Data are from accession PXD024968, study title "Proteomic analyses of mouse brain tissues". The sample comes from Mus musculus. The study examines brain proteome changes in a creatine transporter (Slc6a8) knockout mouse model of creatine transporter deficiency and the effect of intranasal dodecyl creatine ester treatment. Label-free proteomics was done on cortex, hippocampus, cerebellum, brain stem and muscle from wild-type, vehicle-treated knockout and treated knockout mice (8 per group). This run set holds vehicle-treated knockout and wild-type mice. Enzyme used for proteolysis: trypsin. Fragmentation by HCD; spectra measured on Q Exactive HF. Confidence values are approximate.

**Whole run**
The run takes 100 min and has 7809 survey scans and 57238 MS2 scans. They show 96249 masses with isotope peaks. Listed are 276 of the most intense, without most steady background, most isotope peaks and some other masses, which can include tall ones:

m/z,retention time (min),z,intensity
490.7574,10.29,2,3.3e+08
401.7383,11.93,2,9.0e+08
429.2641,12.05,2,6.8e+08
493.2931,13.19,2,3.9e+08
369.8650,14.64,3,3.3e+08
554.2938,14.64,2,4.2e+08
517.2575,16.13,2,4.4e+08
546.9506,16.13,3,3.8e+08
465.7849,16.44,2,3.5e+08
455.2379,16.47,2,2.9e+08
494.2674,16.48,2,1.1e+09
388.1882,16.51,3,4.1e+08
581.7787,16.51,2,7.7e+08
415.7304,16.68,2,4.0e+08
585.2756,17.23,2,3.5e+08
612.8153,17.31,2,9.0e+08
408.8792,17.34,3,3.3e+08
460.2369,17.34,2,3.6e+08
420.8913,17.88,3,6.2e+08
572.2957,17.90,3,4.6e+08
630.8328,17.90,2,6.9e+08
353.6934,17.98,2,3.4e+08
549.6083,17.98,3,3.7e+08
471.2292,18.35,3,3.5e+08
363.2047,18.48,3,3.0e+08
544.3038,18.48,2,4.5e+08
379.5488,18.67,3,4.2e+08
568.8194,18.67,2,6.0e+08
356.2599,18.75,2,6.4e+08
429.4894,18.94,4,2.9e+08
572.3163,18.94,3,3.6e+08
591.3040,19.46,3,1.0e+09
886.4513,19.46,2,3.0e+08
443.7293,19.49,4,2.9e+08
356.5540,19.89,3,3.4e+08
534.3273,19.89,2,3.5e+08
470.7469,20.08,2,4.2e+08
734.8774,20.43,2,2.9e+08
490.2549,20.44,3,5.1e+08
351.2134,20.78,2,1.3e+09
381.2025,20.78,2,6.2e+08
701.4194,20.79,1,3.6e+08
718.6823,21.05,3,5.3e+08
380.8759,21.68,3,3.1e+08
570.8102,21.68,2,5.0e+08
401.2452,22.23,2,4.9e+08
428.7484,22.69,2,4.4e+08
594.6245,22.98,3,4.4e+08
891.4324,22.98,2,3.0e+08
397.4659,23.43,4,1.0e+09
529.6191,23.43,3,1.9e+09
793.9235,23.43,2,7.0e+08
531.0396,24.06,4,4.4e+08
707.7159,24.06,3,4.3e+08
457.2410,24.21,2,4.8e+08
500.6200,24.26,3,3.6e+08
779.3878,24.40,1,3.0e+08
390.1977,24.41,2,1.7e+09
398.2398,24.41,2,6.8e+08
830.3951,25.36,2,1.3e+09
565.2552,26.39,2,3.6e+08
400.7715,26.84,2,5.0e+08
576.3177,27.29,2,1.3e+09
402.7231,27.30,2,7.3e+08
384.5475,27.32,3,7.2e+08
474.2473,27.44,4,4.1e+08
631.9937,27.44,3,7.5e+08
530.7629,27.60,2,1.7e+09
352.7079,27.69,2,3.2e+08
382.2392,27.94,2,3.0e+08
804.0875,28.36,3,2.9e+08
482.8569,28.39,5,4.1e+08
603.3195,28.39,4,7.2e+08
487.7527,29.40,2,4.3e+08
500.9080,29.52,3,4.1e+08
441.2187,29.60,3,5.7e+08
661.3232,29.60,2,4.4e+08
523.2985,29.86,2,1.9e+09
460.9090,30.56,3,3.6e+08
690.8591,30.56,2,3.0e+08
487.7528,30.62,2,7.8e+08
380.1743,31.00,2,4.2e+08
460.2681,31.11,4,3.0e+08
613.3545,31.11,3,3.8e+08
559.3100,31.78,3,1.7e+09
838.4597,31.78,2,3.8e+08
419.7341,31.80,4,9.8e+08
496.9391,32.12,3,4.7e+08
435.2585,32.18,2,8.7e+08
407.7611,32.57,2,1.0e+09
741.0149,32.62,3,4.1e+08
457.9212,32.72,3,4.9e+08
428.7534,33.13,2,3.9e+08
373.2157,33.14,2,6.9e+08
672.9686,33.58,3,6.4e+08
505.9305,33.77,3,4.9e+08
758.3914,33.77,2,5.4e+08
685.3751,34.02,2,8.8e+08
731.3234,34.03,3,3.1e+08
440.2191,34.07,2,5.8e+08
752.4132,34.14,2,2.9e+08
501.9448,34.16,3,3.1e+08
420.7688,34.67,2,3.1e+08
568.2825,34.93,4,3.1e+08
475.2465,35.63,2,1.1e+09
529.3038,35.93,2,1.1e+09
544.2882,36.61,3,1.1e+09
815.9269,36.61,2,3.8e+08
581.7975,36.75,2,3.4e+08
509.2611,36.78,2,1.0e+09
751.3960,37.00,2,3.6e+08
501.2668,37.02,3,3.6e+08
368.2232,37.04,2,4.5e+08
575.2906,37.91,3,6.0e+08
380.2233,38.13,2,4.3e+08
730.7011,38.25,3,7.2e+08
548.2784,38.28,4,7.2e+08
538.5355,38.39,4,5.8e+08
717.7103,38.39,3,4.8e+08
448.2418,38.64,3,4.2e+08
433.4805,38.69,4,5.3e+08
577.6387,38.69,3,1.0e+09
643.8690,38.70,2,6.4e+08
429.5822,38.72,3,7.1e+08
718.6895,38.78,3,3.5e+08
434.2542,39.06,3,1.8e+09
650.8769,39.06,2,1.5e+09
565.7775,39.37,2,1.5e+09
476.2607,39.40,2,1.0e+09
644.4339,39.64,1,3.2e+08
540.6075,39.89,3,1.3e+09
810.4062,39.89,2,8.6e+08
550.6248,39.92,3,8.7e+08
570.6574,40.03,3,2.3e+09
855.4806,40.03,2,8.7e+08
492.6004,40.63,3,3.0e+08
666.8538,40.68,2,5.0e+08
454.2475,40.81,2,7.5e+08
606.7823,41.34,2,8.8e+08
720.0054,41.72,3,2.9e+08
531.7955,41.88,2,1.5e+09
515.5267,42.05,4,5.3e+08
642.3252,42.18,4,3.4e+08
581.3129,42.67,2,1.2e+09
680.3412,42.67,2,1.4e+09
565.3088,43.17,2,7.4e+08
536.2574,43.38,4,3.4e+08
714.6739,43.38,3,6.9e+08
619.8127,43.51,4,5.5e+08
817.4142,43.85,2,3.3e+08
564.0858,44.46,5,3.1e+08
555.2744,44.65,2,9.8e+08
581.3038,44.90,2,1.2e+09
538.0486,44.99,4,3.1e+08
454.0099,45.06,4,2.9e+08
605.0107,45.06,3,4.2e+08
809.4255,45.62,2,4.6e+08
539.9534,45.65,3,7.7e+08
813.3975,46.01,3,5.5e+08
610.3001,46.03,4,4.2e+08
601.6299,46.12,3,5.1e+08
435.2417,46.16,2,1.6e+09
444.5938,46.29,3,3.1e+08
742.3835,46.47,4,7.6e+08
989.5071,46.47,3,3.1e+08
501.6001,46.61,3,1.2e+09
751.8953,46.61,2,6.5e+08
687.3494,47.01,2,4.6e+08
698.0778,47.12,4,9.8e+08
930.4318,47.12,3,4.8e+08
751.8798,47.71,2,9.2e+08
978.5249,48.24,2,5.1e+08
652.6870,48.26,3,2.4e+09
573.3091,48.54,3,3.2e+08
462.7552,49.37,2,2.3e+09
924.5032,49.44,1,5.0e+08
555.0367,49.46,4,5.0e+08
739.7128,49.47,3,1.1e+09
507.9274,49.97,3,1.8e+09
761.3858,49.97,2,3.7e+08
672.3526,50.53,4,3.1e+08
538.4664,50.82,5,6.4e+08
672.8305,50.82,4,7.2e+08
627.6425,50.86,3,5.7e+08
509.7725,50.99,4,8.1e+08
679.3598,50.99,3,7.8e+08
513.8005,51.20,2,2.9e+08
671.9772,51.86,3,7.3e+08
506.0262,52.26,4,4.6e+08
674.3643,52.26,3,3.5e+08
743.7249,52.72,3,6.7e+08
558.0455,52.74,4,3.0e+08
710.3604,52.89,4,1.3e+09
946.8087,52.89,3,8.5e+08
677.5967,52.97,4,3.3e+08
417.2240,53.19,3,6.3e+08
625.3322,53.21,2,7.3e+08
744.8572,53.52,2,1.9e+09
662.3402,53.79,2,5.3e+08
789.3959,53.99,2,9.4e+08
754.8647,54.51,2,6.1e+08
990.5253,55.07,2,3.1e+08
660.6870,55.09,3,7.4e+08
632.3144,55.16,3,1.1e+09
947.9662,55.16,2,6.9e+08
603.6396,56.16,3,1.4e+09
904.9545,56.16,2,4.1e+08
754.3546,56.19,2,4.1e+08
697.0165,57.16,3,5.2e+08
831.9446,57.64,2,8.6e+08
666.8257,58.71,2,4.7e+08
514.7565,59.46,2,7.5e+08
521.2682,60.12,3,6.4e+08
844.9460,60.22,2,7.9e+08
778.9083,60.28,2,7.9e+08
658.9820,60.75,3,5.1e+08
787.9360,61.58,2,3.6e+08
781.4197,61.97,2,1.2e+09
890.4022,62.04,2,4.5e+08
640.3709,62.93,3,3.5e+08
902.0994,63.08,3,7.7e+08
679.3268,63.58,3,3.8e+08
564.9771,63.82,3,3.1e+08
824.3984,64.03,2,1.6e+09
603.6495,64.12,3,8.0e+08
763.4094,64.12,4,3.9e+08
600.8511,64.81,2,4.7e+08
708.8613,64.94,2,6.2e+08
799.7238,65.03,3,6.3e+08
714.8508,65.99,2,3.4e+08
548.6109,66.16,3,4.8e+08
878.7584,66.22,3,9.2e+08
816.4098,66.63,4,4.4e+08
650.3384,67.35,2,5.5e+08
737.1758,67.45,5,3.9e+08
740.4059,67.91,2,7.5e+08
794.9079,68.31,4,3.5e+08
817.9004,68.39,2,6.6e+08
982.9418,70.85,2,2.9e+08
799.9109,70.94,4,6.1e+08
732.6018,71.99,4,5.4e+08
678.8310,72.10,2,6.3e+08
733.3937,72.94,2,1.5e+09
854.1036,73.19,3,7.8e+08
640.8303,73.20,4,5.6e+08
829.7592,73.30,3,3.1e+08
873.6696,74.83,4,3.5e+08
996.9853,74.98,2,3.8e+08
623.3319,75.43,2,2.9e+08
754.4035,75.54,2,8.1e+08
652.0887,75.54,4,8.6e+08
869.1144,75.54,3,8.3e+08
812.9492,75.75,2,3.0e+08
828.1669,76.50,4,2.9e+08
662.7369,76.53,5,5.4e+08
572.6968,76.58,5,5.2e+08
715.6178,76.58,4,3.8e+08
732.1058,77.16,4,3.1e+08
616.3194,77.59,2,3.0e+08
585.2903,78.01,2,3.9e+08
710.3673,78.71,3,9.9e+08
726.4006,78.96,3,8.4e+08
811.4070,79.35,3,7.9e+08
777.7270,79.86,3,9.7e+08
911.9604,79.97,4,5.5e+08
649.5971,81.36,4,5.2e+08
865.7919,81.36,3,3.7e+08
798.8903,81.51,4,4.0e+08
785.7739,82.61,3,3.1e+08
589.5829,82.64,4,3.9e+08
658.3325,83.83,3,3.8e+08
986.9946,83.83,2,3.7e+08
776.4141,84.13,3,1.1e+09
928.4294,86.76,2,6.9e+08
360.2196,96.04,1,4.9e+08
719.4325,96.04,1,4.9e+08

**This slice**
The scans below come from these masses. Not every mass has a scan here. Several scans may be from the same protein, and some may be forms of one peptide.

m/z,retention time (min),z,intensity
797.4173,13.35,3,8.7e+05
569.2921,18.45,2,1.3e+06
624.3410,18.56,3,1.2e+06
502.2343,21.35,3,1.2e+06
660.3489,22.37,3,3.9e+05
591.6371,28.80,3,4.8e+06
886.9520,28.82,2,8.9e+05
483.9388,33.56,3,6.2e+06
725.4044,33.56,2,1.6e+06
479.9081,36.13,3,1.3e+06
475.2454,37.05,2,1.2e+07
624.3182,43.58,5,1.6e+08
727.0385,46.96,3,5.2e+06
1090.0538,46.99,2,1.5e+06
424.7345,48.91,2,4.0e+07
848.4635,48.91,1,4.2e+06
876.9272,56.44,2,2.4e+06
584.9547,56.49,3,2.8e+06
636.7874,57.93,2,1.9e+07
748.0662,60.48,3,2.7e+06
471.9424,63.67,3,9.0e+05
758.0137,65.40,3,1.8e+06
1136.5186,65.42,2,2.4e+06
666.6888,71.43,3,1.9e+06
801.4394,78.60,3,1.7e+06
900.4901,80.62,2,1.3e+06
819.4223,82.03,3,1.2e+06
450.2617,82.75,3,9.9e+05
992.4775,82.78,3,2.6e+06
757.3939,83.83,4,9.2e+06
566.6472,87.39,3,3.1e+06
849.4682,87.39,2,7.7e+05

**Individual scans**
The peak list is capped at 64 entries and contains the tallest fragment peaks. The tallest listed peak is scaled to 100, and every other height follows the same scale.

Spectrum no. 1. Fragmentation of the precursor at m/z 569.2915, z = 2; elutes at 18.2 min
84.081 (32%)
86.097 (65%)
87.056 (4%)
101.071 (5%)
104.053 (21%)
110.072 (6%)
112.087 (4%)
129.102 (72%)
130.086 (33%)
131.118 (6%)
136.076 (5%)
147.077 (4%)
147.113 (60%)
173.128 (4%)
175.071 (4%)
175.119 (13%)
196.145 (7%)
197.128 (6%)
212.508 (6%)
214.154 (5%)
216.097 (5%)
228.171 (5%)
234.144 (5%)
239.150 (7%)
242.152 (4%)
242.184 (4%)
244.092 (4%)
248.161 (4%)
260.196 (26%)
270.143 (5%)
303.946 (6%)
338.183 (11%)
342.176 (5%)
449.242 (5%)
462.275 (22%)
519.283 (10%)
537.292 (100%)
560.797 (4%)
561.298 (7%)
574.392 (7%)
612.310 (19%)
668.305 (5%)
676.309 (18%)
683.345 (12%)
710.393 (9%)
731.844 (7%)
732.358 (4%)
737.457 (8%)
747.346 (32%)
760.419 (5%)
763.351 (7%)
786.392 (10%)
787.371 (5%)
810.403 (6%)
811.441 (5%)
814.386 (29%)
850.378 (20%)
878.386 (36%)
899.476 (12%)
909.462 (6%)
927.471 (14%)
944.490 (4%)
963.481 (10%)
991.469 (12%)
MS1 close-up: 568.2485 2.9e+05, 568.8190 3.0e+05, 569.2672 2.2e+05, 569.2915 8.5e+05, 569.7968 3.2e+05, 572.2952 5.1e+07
Marked peaks: 147.113 (y1+), 260.196 (y2+), 462.275 (y4+), 676.309 (b6+), 747.346 (b7+), 878.386 (b8+), 991.469 (b9+), 129.102 (y1-H2O+), 130.086 (y1-NH3+), 239.150 (b2-NH3+), 612.310 (b6-CH4SO+), 683.345 (b7-CH4SO+), 814.386 (b8-CH4SO+), 927.471 (b9-CH4SO+), 963.481 (a9+), 537.292 (prec-CH4SO++), 84.081 (imm. K-NH3), 86.097 (imm. L/I), 104.053 (imm. M), 112.087 (imm. R-NH3)
Best match: VRM[+15.9949]SADAMLK
Conf.: 0.90
Source protein: Troponin I, fast skeletal muscle (Tnni2, P13412)

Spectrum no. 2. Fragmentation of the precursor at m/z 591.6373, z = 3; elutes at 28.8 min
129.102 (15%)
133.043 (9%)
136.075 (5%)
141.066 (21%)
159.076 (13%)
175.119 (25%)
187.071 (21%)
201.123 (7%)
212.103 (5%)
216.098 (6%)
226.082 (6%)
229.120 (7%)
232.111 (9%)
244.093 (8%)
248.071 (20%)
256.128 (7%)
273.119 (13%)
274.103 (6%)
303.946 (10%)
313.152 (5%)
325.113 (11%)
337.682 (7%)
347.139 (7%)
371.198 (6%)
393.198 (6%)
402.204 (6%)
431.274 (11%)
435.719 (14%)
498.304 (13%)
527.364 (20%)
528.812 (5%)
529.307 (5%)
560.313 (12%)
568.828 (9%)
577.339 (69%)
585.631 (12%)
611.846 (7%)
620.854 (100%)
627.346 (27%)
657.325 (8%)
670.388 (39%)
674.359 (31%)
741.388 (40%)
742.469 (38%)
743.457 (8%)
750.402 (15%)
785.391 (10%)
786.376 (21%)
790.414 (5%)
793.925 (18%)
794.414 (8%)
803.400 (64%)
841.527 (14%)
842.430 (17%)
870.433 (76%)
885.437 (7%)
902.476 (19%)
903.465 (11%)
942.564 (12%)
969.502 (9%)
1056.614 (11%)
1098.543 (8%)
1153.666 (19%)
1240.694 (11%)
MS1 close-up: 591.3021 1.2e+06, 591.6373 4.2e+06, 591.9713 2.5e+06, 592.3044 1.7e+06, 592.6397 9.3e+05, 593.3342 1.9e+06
Marked peaks: 175.119 (y1+), 527.364 (y4+), 841.527 (y7+), 942.564 (y8+), 1056.614 (y9+), 528.812 (y9++), 1153.666 (y10+), 577.339 (y10++), 1240.694 (y11+), 620.854 (y11++), 670.388 (y12++), 750.402 (y13++), 793.925 (y14++), 187.071 (b2+), 274.103 (b3+), 568.828 (y10-NH3++), 611.846 (y11-H2O++), 741.388 (y13-H2O++), 842.430 (y15-H2O++), 159.076 (a2+), 585.631 (prec-H2O+++), 201.123 (int. TV), 212.103 (int. PN), 216.098 (int. NT), 248.071 (int. SC[+57.0215]), 313.152 (int. PNT), 347.139 (int. SC[+57.0215]V), 133.043 (imm. C(cam))
Best match: ADSC[+57.0215]VSPNTVSQPLK[+14.0157]R
Conf.: 0.85
Other possibilities: something else (0.15)
Source protein: Nascent polypeptide-associated complex subunit alpha, muscle-specific form (Naca, P70670)
Probably co-isolated: VRELENEVENEQKR (3+), giving 431.274 (y3+), 498.304 (b4+), 560.313 (y4+), 627.346 (b5+), 674.359 (y5+), 803.400 (y6+), 870.433 (b7+), 969.502 (b8+), 1098.543 (b9+)

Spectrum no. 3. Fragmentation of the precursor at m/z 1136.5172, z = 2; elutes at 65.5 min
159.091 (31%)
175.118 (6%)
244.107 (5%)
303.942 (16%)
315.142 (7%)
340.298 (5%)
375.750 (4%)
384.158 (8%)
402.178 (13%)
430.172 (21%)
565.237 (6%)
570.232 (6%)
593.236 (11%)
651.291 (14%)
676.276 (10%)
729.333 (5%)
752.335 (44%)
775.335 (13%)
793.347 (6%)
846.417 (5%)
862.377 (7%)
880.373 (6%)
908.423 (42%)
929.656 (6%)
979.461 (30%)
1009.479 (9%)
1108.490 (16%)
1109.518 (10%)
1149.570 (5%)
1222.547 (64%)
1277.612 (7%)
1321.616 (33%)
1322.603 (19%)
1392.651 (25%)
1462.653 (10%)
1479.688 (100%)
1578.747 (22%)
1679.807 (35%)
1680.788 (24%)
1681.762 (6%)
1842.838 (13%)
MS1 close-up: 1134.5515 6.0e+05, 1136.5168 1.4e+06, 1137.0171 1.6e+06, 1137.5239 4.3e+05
Marked peaks: 175.118 (y1+), 651.291 (y5+), 752.335 (y6+), 908.423 (y8+), 979.461 (y9+), 1108.490 (y10+), 1222.547 (y11+), 1321.616 (y12+), 1392.651 (y13+), 1479.688 (y14+), 1578.747 (y15+), 1679.807 (y16+), 1842.838 (y17+), 430.172 (b4+), 593.236 (b5+), 793.347 (b7+), 880.373 (b8+), 1462.653 (y14-NH3+), 676.276 (b6-H2O+), 775.335 (b7-H2O+), 862.377 (b8-H2O+), 402.178 (a4+), 565.237 (a5+), 244.107 (int. GW), 315.142 (int. AGW), 159.091 (imm. W)
Best match: DAGWYTVSAVNEAGVTTC[+57.0215]NTR
Conf.: 0.99
Source protein: Myotilin (Myot, Q9JIF9)

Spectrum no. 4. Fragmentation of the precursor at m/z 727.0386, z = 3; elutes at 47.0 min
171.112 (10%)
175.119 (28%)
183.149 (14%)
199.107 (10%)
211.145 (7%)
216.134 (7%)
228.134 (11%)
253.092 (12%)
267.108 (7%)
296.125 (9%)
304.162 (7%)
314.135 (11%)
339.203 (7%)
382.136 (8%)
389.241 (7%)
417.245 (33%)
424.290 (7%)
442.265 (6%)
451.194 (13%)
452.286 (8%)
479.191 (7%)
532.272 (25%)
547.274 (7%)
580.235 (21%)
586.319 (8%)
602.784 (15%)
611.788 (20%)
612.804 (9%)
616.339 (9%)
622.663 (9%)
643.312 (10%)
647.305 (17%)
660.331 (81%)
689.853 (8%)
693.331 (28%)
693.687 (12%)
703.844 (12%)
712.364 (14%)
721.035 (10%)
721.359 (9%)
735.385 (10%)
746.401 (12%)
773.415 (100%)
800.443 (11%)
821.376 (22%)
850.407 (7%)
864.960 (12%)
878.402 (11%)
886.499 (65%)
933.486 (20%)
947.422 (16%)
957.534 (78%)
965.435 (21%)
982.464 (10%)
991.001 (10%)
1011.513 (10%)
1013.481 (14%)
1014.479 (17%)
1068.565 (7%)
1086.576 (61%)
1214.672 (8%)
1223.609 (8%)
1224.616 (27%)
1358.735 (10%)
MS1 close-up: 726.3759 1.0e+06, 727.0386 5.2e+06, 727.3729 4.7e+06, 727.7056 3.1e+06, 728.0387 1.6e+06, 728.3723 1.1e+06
Marked peaks: 175.119 (y1+), 304.162 (y2+), 417.245 (y3+), 532.272 (y4+), 660.331 (y5+), 773.415 (y6+), 886.499 (y7+), 957.534 (y8+), 1086.576 (y9+), 1214.672 (y10+), 1358.735 (y12+), 800.443 (y14++), 864.960 (y15++), 933.486 (y16++), 622.663 (y16+++), 991.001 (y17++), 199.107 (b2+), 314.135 (b3+), 451.194 (b4+), 580.235 (b5+), 821.376 (b7+), 878.402 (b8+), 965.435 (b9+), 611.788 (b11++), 647.305 (b12++), 703.844 (b13++), 1068.565 (y9-H2O+), 735.385 (y13-NH3++), 296.125 (b3-H2O+), 947.422 (b9-H2O+), 602.784 (b11-H2O++), 171.112 (a2+), 850.407 (a8+), 721.035 (prec-H2O+++), 721.359 (prec-NH3+++), 216.134 (int. SK), 253.092 (int. DH), 267.108 (int. HE), 382.136 (int. DHE), 442.265 (int. KEAL), 479.191 (int. PDHE)
Best match: TPDHEIQGSKEALIQDLER
Conf.: 0.99
Source protein: Myotilin (Myot, Q9JIF9)

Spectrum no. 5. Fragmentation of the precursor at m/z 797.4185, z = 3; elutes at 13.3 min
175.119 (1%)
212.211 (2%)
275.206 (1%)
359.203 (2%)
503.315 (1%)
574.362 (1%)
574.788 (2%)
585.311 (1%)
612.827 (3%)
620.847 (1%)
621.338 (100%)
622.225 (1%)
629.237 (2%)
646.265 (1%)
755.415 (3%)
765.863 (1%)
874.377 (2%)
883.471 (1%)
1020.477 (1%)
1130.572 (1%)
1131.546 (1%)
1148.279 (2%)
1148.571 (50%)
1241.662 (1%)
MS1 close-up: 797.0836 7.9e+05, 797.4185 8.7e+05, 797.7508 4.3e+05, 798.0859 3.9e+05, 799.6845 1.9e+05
Marked peaks: none
Best match: no confident match

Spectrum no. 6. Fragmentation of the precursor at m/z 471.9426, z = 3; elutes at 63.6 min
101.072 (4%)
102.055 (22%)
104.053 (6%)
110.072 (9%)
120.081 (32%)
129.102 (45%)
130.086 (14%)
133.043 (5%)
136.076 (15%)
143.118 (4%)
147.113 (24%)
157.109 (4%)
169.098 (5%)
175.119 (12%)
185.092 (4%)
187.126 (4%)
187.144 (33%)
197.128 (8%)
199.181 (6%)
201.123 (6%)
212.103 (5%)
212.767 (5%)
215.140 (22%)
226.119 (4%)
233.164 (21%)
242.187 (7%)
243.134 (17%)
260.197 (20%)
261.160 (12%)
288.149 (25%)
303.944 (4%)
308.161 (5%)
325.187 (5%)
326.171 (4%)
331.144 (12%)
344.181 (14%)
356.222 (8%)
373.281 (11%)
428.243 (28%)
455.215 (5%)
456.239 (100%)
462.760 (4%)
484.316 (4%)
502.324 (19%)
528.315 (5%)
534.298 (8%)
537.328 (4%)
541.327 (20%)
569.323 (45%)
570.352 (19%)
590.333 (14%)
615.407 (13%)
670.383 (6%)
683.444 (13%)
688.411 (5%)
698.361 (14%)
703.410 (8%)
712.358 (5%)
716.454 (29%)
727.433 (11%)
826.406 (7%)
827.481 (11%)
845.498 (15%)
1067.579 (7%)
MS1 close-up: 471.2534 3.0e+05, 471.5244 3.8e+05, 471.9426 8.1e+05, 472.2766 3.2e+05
Marked peaks: 147.113 (y1+), 260.197 (y2+), 373.281 (y3+), 187.144 (y3++), 502.324 (y4+), 615.407 (y5+), 716.454 (y6+), 845.498 (y7+), 288.149 (b2+), 456.239 (b4+), 569.323 (b5+), 698.361 (b6+), 129.102 (y1-H2O+), 130.086 (y1-NH3+), 242.187 (y2-H2O+), 484.316 (y4-H2O+), 827.481 (y7-H2O+), 428.243 (a4+), 541.327 (a5+), 169.098 (int. PA), 197.128 (int. TL-H2O), 215.140 (int. TL), 243.134 (int. LE), 326.171 (int. LET-H2O), 344.181 (int. LET), 102.055 (imm. E), 104.053 (imm. M)
Best match: RMPALETLEILK
Conf.: 0.99
Source protein: Pyruvate dehydrogenase phosphatase regulatory subunit, mitochondrial (Pdpr, Q7TSQ8)

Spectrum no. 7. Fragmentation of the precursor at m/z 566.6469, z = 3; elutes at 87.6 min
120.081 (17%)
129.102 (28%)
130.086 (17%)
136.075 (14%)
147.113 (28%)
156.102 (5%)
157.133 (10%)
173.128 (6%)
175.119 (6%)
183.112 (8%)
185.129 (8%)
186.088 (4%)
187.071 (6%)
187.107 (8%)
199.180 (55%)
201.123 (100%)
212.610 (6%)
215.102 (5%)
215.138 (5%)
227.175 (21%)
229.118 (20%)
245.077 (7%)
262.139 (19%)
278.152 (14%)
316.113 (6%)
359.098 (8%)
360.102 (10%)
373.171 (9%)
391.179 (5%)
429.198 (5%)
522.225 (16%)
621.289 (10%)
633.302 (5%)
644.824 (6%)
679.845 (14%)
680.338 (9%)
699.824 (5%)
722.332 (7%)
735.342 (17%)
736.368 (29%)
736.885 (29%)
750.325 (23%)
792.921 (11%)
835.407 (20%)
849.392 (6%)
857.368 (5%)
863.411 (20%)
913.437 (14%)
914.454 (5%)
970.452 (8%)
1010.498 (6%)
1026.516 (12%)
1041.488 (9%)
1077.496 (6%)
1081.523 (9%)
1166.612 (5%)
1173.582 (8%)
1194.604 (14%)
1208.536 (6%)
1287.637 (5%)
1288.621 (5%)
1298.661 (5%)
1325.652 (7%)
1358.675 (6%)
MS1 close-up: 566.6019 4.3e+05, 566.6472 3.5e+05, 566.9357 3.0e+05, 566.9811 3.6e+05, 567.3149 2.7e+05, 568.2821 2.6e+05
Marked peaks: 147.113 (y1+), 278.152 (y2+), 913.437 (y8+), 1026.516 (y9+), 1173.582 (y10+), 1287.637 (y11+), 1358.675 (y12+), 679.845 (y12++), 792.921 (y14++), 227.175 (b2+), 129.102 (y1-H2O+), 130.086 (y1-NH3+), 199.180 (a2+), 120.081 (imm. F)
Best match: ILLANFLAQTEALMK and a sodium ion in place of a proton (+21.982 Da), position not fixed by the fragments
Conf.: 0.90
Source protein: Glucose-6-phosphate isomerase (Gpi, P06745)

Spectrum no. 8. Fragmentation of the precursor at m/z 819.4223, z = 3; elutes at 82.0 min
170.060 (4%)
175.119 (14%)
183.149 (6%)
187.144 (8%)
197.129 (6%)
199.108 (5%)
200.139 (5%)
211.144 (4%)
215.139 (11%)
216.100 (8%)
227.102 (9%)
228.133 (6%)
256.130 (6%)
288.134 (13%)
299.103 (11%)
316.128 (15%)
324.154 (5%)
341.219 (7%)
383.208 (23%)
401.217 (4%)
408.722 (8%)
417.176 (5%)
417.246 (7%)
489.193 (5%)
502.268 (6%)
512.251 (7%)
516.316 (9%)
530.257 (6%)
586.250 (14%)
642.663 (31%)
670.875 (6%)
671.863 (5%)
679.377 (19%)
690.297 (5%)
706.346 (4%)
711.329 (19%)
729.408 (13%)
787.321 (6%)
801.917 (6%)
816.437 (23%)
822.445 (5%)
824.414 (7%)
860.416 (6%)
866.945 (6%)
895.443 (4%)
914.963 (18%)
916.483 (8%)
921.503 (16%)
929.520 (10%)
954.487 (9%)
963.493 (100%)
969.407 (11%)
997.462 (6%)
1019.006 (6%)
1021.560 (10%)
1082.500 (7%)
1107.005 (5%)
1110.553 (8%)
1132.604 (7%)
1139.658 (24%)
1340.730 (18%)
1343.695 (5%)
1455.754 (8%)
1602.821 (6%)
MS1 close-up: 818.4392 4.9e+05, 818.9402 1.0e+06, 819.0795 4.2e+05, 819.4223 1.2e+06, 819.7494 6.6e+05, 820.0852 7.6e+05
Marked peaks: 175.119 (y1+), 417.246 (y3+), 516.316 (y4+), 679.377 (y5+), 816.437 (y6+), 408.722 (y6++), 929.520 (y7+), 1139.658 (y9+), 1340.730 (y12+), 670.875 (y12++), 1455.754 (y13+), 1602.821 (y14+), 801.917 (y14++), 914.963 (y16++), 963.493 (y17++), 215.139 (b2+), 401.217 (b3+), 530.257 (b4+), 954.487 (y17-H2O++), 1019.006 (y18-H2O++), 197.129 (b2-H2O+), 383.208 (b3-H2O+), 512.251 (b4-H2O+), 187.144 (a2+), 502.268 (a4+), 183.149 (int. PI-CO), 199.108 (int. EP-CO), 211.144 (int. PI), 227.102 (int. EP), 288.134 (int. TW), 316.128 (int. WE), 324.154 (int. EPP), 417.176 (int. TWE), 586.250 (int. PPEFD)
Best match: LTWEPPEFDGGSPILHYVLER with an M+1 precursor
Conf.: 0.90
Source protein: Titin (Ttn, A2ASS6)

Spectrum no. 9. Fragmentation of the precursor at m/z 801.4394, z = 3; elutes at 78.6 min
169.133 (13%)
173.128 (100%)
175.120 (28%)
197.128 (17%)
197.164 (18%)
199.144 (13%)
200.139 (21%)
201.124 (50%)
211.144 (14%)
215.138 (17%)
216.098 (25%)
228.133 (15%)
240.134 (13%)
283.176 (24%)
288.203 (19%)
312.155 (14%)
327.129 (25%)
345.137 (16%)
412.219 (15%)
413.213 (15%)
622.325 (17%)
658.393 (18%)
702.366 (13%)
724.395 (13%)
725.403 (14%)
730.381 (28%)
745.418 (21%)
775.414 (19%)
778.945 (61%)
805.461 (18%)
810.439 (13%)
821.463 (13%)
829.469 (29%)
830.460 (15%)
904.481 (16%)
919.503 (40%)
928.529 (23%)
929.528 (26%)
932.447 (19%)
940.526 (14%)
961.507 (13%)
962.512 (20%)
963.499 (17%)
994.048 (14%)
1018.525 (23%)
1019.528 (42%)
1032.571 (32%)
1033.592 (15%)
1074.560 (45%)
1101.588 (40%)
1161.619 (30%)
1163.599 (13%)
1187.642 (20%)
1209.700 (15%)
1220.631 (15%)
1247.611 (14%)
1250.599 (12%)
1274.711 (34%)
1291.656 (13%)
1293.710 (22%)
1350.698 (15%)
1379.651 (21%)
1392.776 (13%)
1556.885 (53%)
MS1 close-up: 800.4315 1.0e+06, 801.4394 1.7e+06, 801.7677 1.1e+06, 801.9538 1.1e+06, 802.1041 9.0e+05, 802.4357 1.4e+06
Marked peaks: 175.120 (y1+), 288.203 (y2+), 658.393 (y5+), 805.461 (y6+), 919.503 (y7+), 1161.619 (y9+), 1274.711 (y10+), 1556.885 (y13+), 778.945 (y13++), 829.469 (y14++), 929.528 (y16++), 994.048 (y17++), 1101.588 (y19++), 201.124 (b2+), 173.128 (a2+), 197.128 (int. LT-H2O), 200.139 (int. IN-CO), 215.138 (int. LT), 216.098 (int. SQ), 228.133 (int. IN), 283.176 (int. PGK)
Best match: TVSQESLTPGKLEINFEQLLR
Conf.: 0.99
Source protein: Nexilin (Nexn, Q7TPW1)

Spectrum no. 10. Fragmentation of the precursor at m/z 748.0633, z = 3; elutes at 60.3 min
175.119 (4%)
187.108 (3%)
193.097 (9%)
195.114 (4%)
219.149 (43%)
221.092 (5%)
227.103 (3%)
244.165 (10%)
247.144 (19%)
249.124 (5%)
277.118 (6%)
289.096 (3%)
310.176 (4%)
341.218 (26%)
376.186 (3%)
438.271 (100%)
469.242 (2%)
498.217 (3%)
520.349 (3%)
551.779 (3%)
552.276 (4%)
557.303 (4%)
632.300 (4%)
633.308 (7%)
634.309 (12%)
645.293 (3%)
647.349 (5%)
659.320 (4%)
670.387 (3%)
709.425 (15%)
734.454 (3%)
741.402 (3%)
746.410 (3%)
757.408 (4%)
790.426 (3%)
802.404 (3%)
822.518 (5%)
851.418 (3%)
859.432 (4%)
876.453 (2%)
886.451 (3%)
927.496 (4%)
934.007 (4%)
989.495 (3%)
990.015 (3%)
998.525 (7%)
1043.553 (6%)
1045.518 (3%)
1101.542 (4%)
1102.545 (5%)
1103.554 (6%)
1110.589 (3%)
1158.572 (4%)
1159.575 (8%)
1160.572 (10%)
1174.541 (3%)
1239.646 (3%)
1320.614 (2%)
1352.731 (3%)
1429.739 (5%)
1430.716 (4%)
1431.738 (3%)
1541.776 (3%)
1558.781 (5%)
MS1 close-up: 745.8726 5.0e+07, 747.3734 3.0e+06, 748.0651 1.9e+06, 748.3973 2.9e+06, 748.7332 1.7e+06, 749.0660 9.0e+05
Marked peaks: 244.165 (y2+), 341.218 (y3+), 438.271 (y4+), 709.425 (y7+), 822.518 (y8+), 1110.589 (y10+), 1239.646 (y11+), 1352.731 (y12+), 934.007 (y17++), 998.525 (y18++), 247.144 (b2+), 376.186 (b3+), 990.015 (y18-NH3++), 645.293 (b6-H2O+), 219.149 (a2+), 195.114 (int. PP), 249.124 (int. FE-CO), 277.118 (int. FE), 289.096 (int. C[+57.0215]Q)
Best match: VFEGETVKLEC[+57.0215]QISAIPPPK
Conf.: 0.99
Source protein: Myotilin (Myot, Q9JIF9)

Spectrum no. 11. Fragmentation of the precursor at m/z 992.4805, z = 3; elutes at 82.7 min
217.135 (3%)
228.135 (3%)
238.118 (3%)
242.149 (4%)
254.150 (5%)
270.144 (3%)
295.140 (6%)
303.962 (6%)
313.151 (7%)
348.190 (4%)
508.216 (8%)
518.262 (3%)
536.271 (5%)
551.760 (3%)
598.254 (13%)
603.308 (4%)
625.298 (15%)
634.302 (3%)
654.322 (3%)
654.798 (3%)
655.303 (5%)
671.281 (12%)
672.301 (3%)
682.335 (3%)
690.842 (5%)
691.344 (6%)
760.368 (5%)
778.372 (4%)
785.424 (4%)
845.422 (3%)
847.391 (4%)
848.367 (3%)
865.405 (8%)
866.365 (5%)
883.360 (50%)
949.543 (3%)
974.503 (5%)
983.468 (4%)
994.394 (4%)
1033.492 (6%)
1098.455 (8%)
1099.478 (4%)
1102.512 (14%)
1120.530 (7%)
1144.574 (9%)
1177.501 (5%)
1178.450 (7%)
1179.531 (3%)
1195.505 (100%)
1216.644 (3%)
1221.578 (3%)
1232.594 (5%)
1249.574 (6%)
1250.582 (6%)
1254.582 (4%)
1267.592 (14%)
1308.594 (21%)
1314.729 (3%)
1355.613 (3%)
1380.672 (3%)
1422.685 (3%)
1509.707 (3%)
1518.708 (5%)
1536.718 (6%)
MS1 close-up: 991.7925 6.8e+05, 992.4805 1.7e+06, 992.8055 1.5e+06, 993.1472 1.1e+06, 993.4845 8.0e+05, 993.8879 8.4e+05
Marked peaks: 348.190 (y3+), 508.216 (y4+), 671.281 (y5+), 883.360 (y7+), 1098.455 (y9+), 1195.505 (y10+), 598.254 (y10++), 1308.594 (y11+), 654.798 (y11++), 536.271 (b5+), 778.372 (b7+), 865.405 (b8+), 1033.492 (b10+), 1120.530 (b11+), 1267.592 (b12+), 1380.672 (b13+), 994.394 (y8-NH3+), 1177.501 (y10-H2O+), 254.150 (b3-H2O+), 518.262 (b5-H2O+), 760.368 (b7-H2O+), 847.391 (b8-H2O+), 1102.512 (b11-H2O+), 1249.574 (b12-H2O+), 1536.718 (b15-H2O+), 295.140 (int. QSP-H2O), 313.151 (int. QSP), 655.303 (y11++ isotope), 1250.582 (b12-H2O+ isotope)
Best match: VTATYNQSPASFLSSILPSQPDYC[+57.0215]NSK
Conf.: 0.90
Source protein: Myotilin (Myot, Q9JIF9)

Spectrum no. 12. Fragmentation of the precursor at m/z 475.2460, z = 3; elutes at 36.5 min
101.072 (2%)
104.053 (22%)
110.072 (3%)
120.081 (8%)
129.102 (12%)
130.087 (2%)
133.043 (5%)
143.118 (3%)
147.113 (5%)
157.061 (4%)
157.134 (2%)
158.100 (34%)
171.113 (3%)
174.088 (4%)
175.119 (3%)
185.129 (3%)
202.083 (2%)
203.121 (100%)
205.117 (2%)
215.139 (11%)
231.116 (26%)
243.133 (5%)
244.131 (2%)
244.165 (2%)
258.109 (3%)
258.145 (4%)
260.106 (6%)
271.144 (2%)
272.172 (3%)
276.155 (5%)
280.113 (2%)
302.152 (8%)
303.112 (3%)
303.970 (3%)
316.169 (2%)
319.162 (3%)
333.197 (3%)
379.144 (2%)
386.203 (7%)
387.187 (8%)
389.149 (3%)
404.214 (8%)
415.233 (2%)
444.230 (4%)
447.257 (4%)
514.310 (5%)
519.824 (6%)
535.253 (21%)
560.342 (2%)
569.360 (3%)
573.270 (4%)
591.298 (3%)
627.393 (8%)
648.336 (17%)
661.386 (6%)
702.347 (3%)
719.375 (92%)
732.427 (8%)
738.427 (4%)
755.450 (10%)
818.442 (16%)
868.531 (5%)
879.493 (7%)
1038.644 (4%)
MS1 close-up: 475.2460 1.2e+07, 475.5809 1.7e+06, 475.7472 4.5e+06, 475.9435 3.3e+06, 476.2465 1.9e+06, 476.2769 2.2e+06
Marked peaks: 147.113 (y1+), 319.162 (y3+), 447.257 (y4+), 560.342 (y5+), 661.386 (y6+), 732.427 (y7+), 879.493 (y8+), 591.298 (y11++), 243.133 (b2+), 129.102 (y1-H2O+), 130.087 (y1-NH3+), 215.139 (a2+), 120.081 (imm. F), 133.043 (imm. C(cam))
Best match: IEAAC[+57.0215]FATIKDGK
Conf.: 0.90
Source protein: Isocitrate dehydrogenase [NAD] subunit alpha, mitochondrial (Idh3a, Q9D6R2)
Probably co-isolated: MVALMQEK (2+), giving 231.116 (b2+), 276.155 (y2+), 302.152 (b3+), 404.214 (y3+), 535.253 (y4+), 648.336 (y5+), 719.375 (y6+), 818.442 (y7+)

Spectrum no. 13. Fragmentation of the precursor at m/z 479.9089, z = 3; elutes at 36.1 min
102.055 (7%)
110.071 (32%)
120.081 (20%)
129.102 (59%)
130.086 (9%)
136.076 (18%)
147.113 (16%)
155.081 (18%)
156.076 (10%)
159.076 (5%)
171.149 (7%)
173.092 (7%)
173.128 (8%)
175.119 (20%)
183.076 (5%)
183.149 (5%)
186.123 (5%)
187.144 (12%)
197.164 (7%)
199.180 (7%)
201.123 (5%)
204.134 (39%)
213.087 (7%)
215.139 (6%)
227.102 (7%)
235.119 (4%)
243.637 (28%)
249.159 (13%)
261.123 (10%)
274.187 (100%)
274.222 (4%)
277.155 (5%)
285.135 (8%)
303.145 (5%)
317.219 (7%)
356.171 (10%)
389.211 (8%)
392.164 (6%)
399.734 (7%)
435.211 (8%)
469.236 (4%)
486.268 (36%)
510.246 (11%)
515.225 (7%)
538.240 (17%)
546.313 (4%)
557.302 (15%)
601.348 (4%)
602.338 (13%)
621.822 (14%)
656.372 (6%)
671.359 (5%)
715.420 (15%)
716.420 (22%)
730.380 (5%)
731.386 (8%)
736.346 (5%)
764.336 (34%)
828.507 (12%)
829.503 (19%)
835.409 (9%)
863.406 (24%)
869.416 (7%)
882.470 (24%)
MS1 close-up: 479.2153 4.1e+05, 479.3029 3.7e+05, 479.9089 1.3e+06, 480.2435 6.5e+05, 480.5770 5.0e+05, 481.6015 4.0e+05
Marked peaks: 175.119 (y1+), 274.187 (y2+), 389.211 (y3+), 486.268 (y4+), 243.637 (y4++), 557.302 (y5+), 656.372 (y6+), 882.470 (y8+), 469.236 (y4-NH3+), 183.076 (b2-H2O+), 538.240 (b5-H2O+), 764.336 (b7-H2O+), 863.406 (b8-H2O+), 102.055 (a1+), 173.092 (a2+), 213.087 (int. PD), 227.102 (int. PE), 235.119 (int. HP), 285.135 (int. FH), 356.171 (int. AFH), 110.071 (imm. H), 120.081 (imm. F)
Best match: EAAFHPEVAPDVR
Conf.: 0.99
Source protein: Talin-1 (Tln1, P26039)

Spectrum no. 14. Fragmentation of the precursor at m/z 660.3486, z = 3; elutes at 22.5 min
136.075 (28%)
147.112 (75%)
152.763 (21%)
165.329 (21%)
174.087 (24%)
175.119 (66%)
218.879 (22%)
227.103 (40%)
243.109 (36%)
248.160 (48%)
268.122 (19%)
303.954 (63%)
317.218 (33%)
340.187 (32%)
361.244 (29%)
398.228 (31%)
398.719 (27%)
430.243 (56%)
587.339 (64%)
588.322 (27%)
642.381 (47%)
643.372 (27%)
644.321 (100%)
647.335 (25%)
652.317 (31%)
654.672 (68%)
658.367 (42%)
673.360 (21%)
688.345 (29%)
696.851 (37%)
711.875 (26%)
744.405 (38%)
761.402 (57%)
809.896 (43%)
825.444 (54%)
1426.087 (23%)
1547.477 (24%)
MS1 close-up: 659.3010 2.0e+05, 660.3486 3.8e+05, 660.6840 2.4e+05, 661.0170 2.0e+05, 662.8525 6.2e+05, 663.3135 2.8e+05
Marked peaks: 147.112 (y1+), 248.160 (y2+), 361.244 (y3+), 587.339 (y5+), 658.367 (y6+), 711.875 (y13++), 761.402 (y14++), 825.444 (y15++), 696.851 (b13++), 809.896 (b15++), 688.345 (b13-NH3++), 174.087 (a2+), 654.672 (prec-NH3+++), 227.103 (int. PE), 340.187 (int. PEL)
Best match: NSQKVDRLDGAHAPELTK
Conf.: 0.99
Source protein: Glutaredoxin-3 (Glrx3, Q9CQM9)

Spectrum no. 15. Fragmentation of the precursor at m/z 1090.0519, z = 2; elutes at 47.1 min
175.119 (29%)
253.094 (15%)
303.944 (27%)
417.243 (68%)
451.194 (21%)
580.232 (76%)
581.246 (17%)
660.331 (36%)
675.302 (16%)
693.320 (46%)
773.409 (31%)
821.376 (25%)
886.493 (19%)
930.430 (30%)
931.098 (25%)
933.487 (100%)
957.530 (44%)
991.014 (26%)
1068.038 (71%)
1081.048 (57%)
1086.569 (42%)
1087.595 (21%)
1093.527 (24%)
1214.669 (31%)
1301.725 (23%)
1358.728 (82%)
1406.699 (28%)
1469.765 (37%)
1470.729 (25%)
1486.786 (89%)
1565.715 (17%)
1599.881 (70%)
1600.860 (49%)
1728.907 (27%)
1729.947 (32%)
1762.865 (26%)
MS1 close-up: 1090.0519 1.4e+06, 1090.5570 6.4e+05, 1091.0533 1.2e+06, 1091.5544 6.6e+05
Same neutral mass as scan 4, at another charge and at about the same time. Recurring here: that scan's y6+, y7+, y8+, y9+, y10+, y12+, y16++ and y17++.
Marked peaks: 175.119 (y1+), 417.243 (y3+), 660.331 (y5+), 773.409 (y6+), 886.493 (y7+), 957.530 (y8+), 1086.569 (y9+), 1214.669 (y10+), 1301.725 (y11+), 1358.728 (y12+), 1486.786 (y13+), 1599.881 (y14+), 1728.907 (y15+), 933.487 (y16++), 991.014 (y17++), 451.194 (b4+), 580.232 (b5+), 693.320 (b6+), 821.376 (b7+), 1093.527 (b10+), 1406.699 (b13+), 1762.865 (b16+), 1469.765 (y13-NH3+), 675.302 (b6-H2O+), 1081.048 (prec-H2O++), 253.094 (int. DH)
Best match: TPDHEIQGSKEALIQDLER
Conf.: 0.99
Source protein: Myotilin (Myot, Q9JIF9)

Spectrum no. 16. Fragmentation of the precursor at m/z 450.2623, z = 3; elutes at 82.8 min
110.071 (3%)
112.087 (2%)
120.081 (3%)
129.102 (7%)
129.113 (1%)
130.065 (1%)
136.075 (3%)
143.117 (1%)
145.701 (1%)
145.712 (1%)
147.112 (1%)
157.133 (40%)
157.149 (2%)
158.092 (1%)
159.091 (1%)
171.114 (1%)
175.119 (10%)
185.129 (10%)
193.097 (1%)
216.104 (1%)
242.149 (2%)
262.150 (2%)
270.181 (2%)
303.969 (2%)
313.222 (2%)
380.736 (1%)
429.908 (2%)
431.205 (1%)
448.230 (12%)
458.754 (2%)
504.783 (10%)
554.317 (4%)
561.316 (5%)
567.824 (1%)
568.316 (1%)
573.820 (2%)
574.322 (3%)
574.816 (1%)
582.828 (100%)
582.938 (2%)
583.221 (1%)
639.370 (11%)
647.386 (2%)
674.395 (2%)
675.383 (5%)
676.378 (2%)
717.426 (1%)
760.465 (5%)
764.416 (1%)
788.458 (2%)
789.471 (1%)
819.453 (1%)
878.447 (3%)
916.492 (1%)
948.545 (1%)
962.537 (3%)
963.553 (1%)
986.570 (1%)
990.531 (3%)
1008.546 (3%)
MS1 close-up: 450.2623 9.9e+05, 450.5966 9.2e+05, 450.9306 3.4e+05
Marked peaks: 175.119 (y1+), 262.150 (y2+), 448.230 (y3+), 561.316 (y4+), 582.828 (y9++), 639.370 (y10++), 185.129 (b2+), 313.222 (b3+), 788.458 (b7+), 158.092 (y1-NH3+), 431.205 (y3-NH3+), 216.104 (y3-NH3++), 573.820 (y9-H2O++), 574.322 (y9-NH3++), 157.133 (a2+), 760.465 (a7+), 112.087 (imm. R-NH3), 120.081 (imm. F), 129.113 (imm. R), 159.091 (imm. W)
Best match: ALKNLTFLWSR
Conf.: 0.99
Source protein: Cyclic nucleotide-binding domain-containing protein (A0AAQ4VMQ6)

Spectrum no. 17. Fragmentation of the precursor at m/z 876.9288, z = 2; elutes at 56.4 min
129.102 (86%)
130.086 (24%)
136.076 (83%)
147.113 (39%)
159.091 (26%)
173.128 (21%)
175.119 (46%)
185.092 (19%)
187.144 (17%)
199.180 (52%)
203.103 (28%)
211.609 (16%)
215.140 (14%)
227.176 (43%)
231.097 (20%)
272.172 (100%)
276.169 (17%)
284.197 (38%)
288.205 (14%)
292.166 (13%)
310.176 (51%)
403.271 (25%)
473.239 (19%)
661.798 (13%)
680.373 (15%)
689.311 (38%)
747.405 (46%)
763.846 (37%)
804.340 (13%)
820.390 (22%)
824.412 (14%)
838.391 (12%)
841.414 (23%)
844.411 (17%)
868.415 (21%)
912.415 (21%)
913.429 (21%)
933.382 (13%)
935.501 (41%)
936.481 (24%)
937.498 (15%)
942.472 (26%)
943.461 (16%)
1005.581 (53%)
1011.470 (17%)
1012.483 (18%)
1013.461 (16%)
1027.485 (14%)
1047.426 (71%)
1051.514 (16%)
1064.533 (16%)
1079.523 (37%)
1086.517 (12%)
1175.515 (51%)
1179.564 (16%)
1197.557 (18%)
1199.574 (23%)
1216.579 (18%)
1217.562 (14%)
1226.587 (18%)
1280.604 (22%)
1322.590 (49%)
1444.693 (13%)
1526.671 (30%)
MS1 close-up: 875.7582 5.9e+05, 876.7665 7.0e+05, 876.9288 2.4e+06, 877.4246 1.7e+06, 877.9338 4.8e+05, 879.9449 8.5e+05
Marked peaks: 147.113 (y1+), 310.176 (y2+), 473.239 (y3+), 689.311 (y5+), 804.340 (y6+), 933.382 (y7+), 1047.426 (y8+), 1175.515 (y9+), 1322.590 (y10+), 661.798 (y10++), 1526.671 (y12+), 763.846 (y12++), 820.390 (y13++), 227.176 (b2+), 284.197 (b3+), 1064.533 (b9+), 1280.604 (b11+), 129.102 (y1-H2O+), 130.086 (y1-NH3+), 292.166 (y2-H2O+), 199.180 (a2+), 868.415 (prec-NH3++), 276.169 (int. FK), 136.076 (imm. Y)
Best match: LLGFFKNEDSEYYK
Conf.: 0.99
Source protein: Calsequestrin-2 (Casq2, O09161)

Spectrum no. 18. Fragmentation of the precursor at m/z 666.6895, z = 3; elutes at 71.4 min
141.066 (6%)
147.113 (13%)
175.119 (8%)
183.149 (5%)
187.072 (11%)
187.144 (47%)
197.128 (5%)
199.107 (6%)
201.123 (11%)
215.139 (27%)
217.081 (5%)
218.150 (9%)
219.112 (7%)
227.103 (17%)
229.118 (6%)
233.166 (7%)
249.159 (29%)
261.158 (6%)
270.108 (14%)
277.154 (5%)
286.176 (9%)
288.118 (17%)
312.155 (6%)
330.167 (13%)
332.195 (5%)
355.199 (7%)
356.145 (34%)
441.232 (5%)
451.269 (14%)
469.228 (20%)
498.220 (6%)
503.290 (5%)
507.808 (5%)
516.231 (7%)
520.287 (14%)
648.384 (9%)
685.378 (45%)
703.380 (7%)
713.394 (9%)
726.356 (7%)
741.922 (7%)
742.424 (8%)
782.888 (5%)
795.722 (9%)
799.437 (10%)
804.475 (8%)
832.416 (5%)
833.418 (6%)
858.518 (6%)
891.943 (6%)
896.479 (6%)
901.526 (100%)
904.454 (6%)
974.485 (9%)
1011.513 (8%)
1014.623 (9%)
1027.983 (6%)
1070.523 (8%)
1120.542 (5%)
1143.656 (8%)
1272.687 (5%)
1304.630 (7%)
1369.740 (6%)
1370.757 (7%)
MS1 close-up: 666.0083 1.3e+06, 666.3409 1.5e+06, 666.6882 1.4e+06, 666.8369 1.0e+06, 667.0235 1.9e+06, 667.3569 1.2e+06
Marked peaks: 175.119 (y1+), 520.287 (y4+), 648.384 (y5+), 804.475 (y7+), 901.526 (y8+), 451.269 (y8++), 1014.623 (y9+), 507.808 (y9++), 1143.656 (y10+), 1272.687 (y11+), 1369.740 (y12+), 685.378 (y12++), 741.922 (y13++), 799.437 (y14++), 187.072 (b2+), 288.118 (b3+), 516.231 (b5+), 270.108 (b3-H2O+), 498.220 (b5-H2O+), 187.144 (int. TL-CO), 197.128 (int. TL-H2O), 199.107 (int. PE-CO), 201.123 (int. LD-CO), 215.139 (int. TL), 217.081 (int. DT), 227.103 (int. PE), 229.118 (int. LD), 312.155 (int. DTL-H2O), 330.167 (int. DTL), 356.145 (int. PEE), 469.228 (int. LPEE), 742.424 (y13++ isotope)
Best match: ADTLDLPEELPGVKPFTR
Conf.: 0.99
Source protein: Methylmalonyl-CoA mutase, mitochondrial (Mmut, P16332)

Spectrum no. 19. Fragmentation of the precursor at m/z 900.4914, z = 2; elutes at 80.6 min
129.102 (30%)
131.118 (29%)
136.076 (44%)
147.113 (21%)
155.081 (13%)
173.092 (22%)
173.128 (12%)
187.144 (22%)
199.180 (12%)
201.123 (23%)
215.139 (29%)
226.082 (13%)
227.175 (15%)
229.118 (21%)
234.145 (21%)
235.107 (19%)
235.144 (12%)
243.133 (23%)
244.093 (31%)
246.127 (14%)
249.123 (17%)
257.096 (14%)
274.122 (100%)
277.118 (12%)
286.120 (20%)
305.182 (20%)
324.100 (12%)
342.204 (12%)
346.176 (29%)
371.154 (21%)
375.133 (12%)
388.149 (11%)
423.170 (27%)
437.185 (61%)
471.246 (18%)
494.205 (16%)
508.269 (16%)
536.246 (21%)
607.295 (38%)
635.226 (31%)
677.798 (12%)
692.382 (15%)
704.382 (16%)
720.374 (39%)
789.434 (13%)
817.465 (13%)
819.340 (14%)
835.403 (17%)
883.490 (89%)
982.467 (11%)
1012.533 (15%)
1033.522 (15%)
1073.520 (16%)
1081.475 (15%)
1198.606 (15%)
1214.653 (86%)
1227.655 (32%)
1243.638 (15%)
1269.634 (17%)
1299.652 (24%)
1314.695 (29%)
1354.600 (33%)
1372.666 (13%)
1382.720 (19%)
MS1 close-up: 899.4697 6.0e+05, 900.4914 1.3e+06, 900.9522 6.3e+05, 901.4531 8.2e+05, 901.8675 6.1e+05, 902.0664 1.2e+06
Marked peaks: 147.113 (y1+), 234.145 (y2+), 305.182 (y3+), 1227.655 (y11+), 1314.695 (y12+), 215.139 (b2+), 1269.634 (b12+), 1382.720 (b13+), 129.102 (y1-H2O+), 187.144 (a2+)
Best match: TLASLSPETSLFIIASK with a sodium ion in place of a proton (+21.982 Da) (unlocalised)
Conf.: 0.40
Other possibilities: something else (0.60)
Source protein: Glucose-6-phosphate isomerase (Gpi, P06745), if the peptide is right

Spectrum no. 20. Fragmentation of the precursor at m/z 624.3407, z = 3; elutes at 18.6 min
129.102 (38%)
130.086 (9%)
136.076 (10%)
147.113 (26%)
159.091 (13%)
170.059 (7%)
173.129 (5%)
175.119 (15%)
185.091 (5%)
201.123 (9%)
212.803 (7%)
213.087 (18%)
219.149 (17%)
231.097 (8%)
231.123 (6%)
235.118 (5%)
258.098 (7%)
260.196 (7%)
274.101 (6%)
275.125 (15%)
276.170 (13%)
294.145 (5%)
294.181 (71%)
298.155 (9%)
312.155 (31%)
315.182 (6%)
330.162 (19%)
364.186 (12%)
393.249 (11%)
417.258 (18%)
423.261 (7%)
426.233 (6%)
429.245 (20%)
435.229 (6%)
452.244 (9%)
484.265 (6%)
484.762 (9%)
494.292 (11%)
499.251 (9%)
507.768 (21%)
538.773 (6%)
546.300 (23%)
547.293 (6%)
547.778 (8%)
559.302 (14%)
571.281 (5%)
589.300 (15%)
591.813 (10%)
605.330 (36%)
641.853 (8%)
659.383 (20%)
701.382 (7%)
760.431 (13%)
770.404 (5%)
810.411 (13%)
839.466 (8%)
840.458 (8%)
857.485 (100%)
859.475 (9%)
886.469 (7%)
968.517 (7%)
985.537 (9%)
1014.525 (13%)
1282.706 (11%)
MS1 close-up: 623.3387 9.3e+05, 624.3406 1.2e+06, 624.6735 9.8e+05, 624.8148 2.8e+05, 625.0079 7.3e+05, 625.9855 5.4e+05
Marked peaks: 175.119 (y1+), 417.258 (y4+), 546.300 (y5+), 659.383 (y6+), 760.431 (y7+), 857.485 (y8+), 429.245 (y8++), 985.537 (y9+), 1282.706 (y12+), 641.853 (y12++), 315.182 (b2+), 452.244 (b3+), 589.300 (b4+), 886.469 (b7+), 1014.525 (b8+), 507.768 (b8++), 839.466 (y8-H2O+), 840.458 (y8-NH3+), 968.517 (y9-NH3+), 484.265 (y9-H2O++), 484.762 (y9-NH3++), 701.382 (y13-H2O++), 770.404 (y14-NH3++), 298.155 (b2-NH3+), 435.229 (b7-NH3++), 499.251 (b8-NH3++), 547.293 (b9-H2O++), 547.778 (b9-NH3++), 173.129 (int. SI-CO), 185.091 (int. PS), 201.123 (int. SI), 235.118 (int. HP), 275.125 (int. HH), 426.233 (int. PSIQ), 159.091 (imm. W)
Best match: WKHHPSIQPTLEGGKR
Conf.: 0.99
Source protein: Electron transfer flavoprotein-ubiquinone oxidoreductase, mitochondrial (Etfdh, Q921G7)

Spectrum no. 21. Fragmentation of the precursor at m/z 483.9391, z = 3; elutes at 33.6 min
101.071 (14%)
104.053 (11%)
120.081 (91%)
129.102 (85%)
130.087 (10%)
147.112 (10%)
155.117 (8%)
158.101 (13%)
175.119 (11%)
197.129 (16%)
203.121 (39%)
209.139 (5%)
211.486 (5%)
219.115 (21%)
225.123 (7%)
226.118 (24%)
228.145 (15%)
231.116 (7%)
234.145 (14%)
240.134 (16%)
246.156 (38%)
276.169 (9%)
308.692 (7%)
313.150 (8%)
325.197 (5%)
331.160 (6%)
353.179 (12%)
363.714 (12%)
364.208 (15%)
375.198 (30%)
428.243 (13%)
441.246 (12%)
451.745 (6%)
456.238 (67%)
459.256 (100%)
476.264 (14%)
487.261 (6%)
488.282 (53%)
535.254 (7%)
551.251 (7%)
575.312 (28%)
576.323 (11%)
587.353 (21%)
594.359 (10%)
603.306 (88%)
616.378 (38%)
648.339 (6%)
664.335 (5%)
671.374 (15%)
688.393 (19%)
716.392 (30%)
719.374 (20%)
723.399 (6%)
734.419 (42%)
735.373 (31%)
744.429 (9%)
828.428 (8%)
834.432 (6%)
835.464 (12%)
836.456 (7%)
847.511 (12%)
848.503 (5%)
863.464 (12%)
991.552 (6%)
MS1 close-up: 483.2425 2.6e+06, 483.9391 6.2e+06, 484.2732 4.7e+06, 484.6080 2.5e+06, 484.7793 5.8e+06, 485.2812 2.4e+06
Marked peaks: 147.112 (y1+), 234.145 (y2+), 459.256 (y4+), 587.353 (y5+), 734.419 (y6+), 847.511 (y7+), 228.145 (b2+), 325.197 (b3+), 456.238 (b4+), 603.306 (b5+), 716.392 (b6+), 863.464 (b7+), 991.552 (b8+), 129.102 (y1-H2O+), 130.087 (y1-NH3+), 441.246 (y4-H2O+), 428.243 (a4+), 575.312 (a5+), 688.393 (a6+), 835.464 (a7+), 226.118 (int. PQ), 276.169 (int. FK), 313.150 (int. PQS), 101.071 (imm. Q), 104.053 (imm. M), 120.081 (imm. F)
Best match: RAPMFIFKPQSK
Conf.: 0.99
Source protein: Myotilin (Myot, Q9JIF9)
Probably co-isolated: MVALM[+15.9949]QEK (2+), giving 231.116 (b2+), 551.251 (y4+), 664.335 (y5+), 735.373 (y6+), 834.432 (y7+)

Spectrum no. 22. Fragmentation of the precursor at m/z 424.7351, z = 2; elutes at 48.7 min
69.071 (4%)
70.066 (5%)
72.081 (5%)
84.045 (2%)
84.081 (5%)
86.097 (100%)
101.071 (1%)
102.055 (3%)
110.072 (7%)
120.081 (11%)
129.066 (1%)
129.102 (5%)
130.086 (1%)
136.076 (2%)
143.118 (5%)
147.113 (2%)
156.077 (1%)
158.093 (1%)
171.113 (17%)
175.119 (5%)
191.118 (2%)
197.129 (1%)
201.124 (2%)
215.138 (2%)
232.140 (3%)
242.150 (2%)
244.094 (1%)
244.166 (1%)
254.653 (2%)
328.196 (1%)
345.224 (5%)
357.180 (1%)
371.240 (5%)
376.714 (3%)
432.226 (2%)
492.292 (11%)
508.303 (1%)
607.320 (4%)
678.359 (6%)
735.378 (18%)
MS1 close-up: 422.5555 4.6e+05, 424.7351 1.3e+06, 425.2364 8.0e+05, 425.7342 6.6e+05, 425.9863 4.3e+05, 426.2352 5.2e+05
Marked peaks: 175.119 (y1+), 232.140 (y2+), 345.224 (y3+), 492.292 (y4+), 607.320 (y5+), 678.359 (y6+), 735.378 (y7+), 171.113 (b2+), 242.150 (b3+), 357.180 (b4+), 158.093 (y1-NH3+), 328.196 (y3-NH3+), 143.118 (a2+), 101.071 (int. GA-CO), 129.066 (int. GA), 244.094 (int. GAD), 86.097 (imm. L/I), 120.081 (imm. F)
Best match: IGADFLGR
Conf.: 0.99
Source protein: Aspartate aminotransferase, cytoplasmic (Got1, P05201)

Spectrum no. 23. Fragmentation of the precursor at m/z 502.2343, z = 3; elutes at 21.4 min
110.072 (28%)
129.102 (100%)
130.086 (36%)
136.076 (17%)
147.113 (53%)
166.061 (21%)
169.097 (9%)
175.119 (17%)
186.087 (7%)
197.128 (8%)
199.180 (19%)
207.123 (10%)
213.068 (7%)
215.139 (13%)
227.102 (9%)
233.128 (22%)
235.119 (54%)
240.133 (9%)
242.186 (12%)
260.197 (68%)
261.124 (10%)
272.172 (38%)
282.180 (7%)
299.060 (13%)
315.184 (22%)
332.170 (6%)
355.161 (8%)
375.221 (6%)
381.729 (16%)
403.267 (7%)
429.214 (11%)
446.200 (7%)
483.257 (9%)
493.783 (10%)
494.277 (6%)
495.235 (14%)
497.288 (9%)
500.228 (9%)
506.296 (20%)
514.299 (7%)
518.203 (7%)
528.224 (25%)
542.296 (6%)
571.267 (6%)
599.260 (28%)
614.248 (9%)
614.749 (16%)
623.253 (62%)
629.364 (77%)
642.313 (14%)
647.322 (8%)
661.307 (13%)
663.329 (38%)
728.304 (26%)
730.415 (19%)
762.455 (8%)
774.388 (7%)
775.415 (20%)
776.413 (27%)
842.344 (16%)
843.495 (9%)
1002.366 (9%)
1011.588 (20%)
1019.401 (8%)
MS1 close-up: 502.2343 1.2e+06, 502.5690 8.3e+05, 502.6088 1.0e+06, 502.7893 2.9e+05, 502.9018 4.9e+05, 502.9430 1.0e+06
Marked peaks: 147.113 (y1+), 260.197 (y2+), 375.221 (y3+), 528.224 (b4+), 599.260 (b5+), 728.304 (b6+), 842.344 (b7+), 623.253 (b10++), 129.102 (y1-H2O+), 130.086 (y1-NH3+), 242.186 (y2-H2O+), 614.248 (b10-H2O++), 500.228 (a4+), 571.267 (a5+), 518.203 (int. NC[+57.0215]KD)
Best match: C[+39.9949]REVAENC[+57.0215]KDIK
Conf.: 0.70
Other possibilities: something else (0.30)
Source protein: Isocitrate dehydrogenase [NAD] subunit alpha, mitochondrial (Idh3a, Q9D6R2), if the peptide is right

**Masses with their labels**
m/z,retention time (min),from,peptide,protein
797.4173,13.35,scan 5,no label,-
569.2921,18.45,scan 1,VRM[+15.9949]SADAMLK,Tnni2
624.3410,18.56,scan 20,WKHHPSIQPTLEGGKR,Etfdh
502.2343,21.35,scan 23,C[+39.9949]REVAENC[+57.0215]KDIK (uncertain),"Idh3a, if the peptide is right"
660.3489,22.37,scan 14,NSQKVDRLDGAHAPELTK,Glrx3
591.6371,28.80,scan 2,ADSC[+57.0215]VSPNTVSQPLK[+14.0157]R,Naca
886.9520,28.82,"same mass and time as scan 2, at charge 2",ADSC[+57.0215]VSPNTVSQPLK[+14.0157]R,Naca
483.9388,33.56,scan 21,RAPMFIFKPQSK,Myot
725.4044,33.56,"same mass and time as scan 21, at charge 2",RAPMFIFKPQSK,Myot
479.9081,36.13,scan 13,EAAFHPEVAPDVR,Tln1
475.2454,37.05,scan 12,IEAAC[+57.0215]FATIKDGK,Idh3a
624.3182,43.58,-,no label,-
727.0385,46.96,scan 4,TPDHEIQGSKEALIQDLER,Myot
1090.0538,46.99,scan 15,TPDHEIQGSKEALIQDLER,Myot
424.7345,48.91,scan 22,IGADFLGR,Got1
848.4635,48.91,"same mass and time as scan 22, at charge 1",IGADFLGR,Got1
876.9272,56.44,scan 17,LLGFFKNEDSEYYK,Casq2
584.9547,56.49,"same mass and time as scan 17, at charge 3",LLGFFKNEDSEYYK,Casq2
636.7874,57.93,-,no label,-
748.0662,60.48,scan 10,VFEGETVKLEC[+57.0215]QISAIPPPK,Myot
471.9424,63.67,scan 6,RMPALETLEILK,Pdpr
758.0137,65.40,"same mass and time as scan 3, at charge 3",DAGWYTVSAVNEAGVTTC[+57.0215]NTR,Myot
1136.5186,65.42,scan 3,DAGWYTVSAVNEAGVTTC[+57.0215]NTR,Myot
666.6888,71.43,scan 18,ADTLDLPEELPGVKPFTR,Mmut
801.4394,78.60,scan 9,TVSQESLTPGKLEINFEQLLR,Nexn
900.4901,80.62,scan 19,"TLASLSPETSLFIIASK, carrying a sodium ion in place of a proton (+21.982 Da) at an undetermined site (only a guess)","Gpi, if the peptide is right"
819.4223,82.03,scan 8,LTWEPPEFDGGSPILHYVLER with an M+1 precursor,Ttn
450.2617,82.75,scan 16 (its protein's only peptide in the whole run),ALKNLTFLWSR,Cyclic nucleotide-binding domain-containing protein (A0AAQ4VMQ6) (rests on one peptide)
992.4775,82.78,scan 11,VTATYNQSPASFLSSILPSQPDYC[+57.0215]NSK,Myot
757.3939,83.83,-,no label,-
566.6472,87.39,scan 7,"ILLANFLAQTEALMK and a sodium ion in place of a proton (+21.982 Da), position not fixed by the fragments",Gpi
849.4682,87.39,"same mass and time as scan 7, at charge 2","ILLANFLAQTEALMK, carrying a sodium ion in place of a proton (+21.982 Da) at an undetermined site",Gpi

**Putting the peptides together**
- Scans 3, 4, 10, 11, 15 and 21: 5 peptides of Myotilin (Myot, Q9JIF9). These scans cover residues 84-110, 144-162, 345-356, 358-377 and 415-435 of its 496 residues.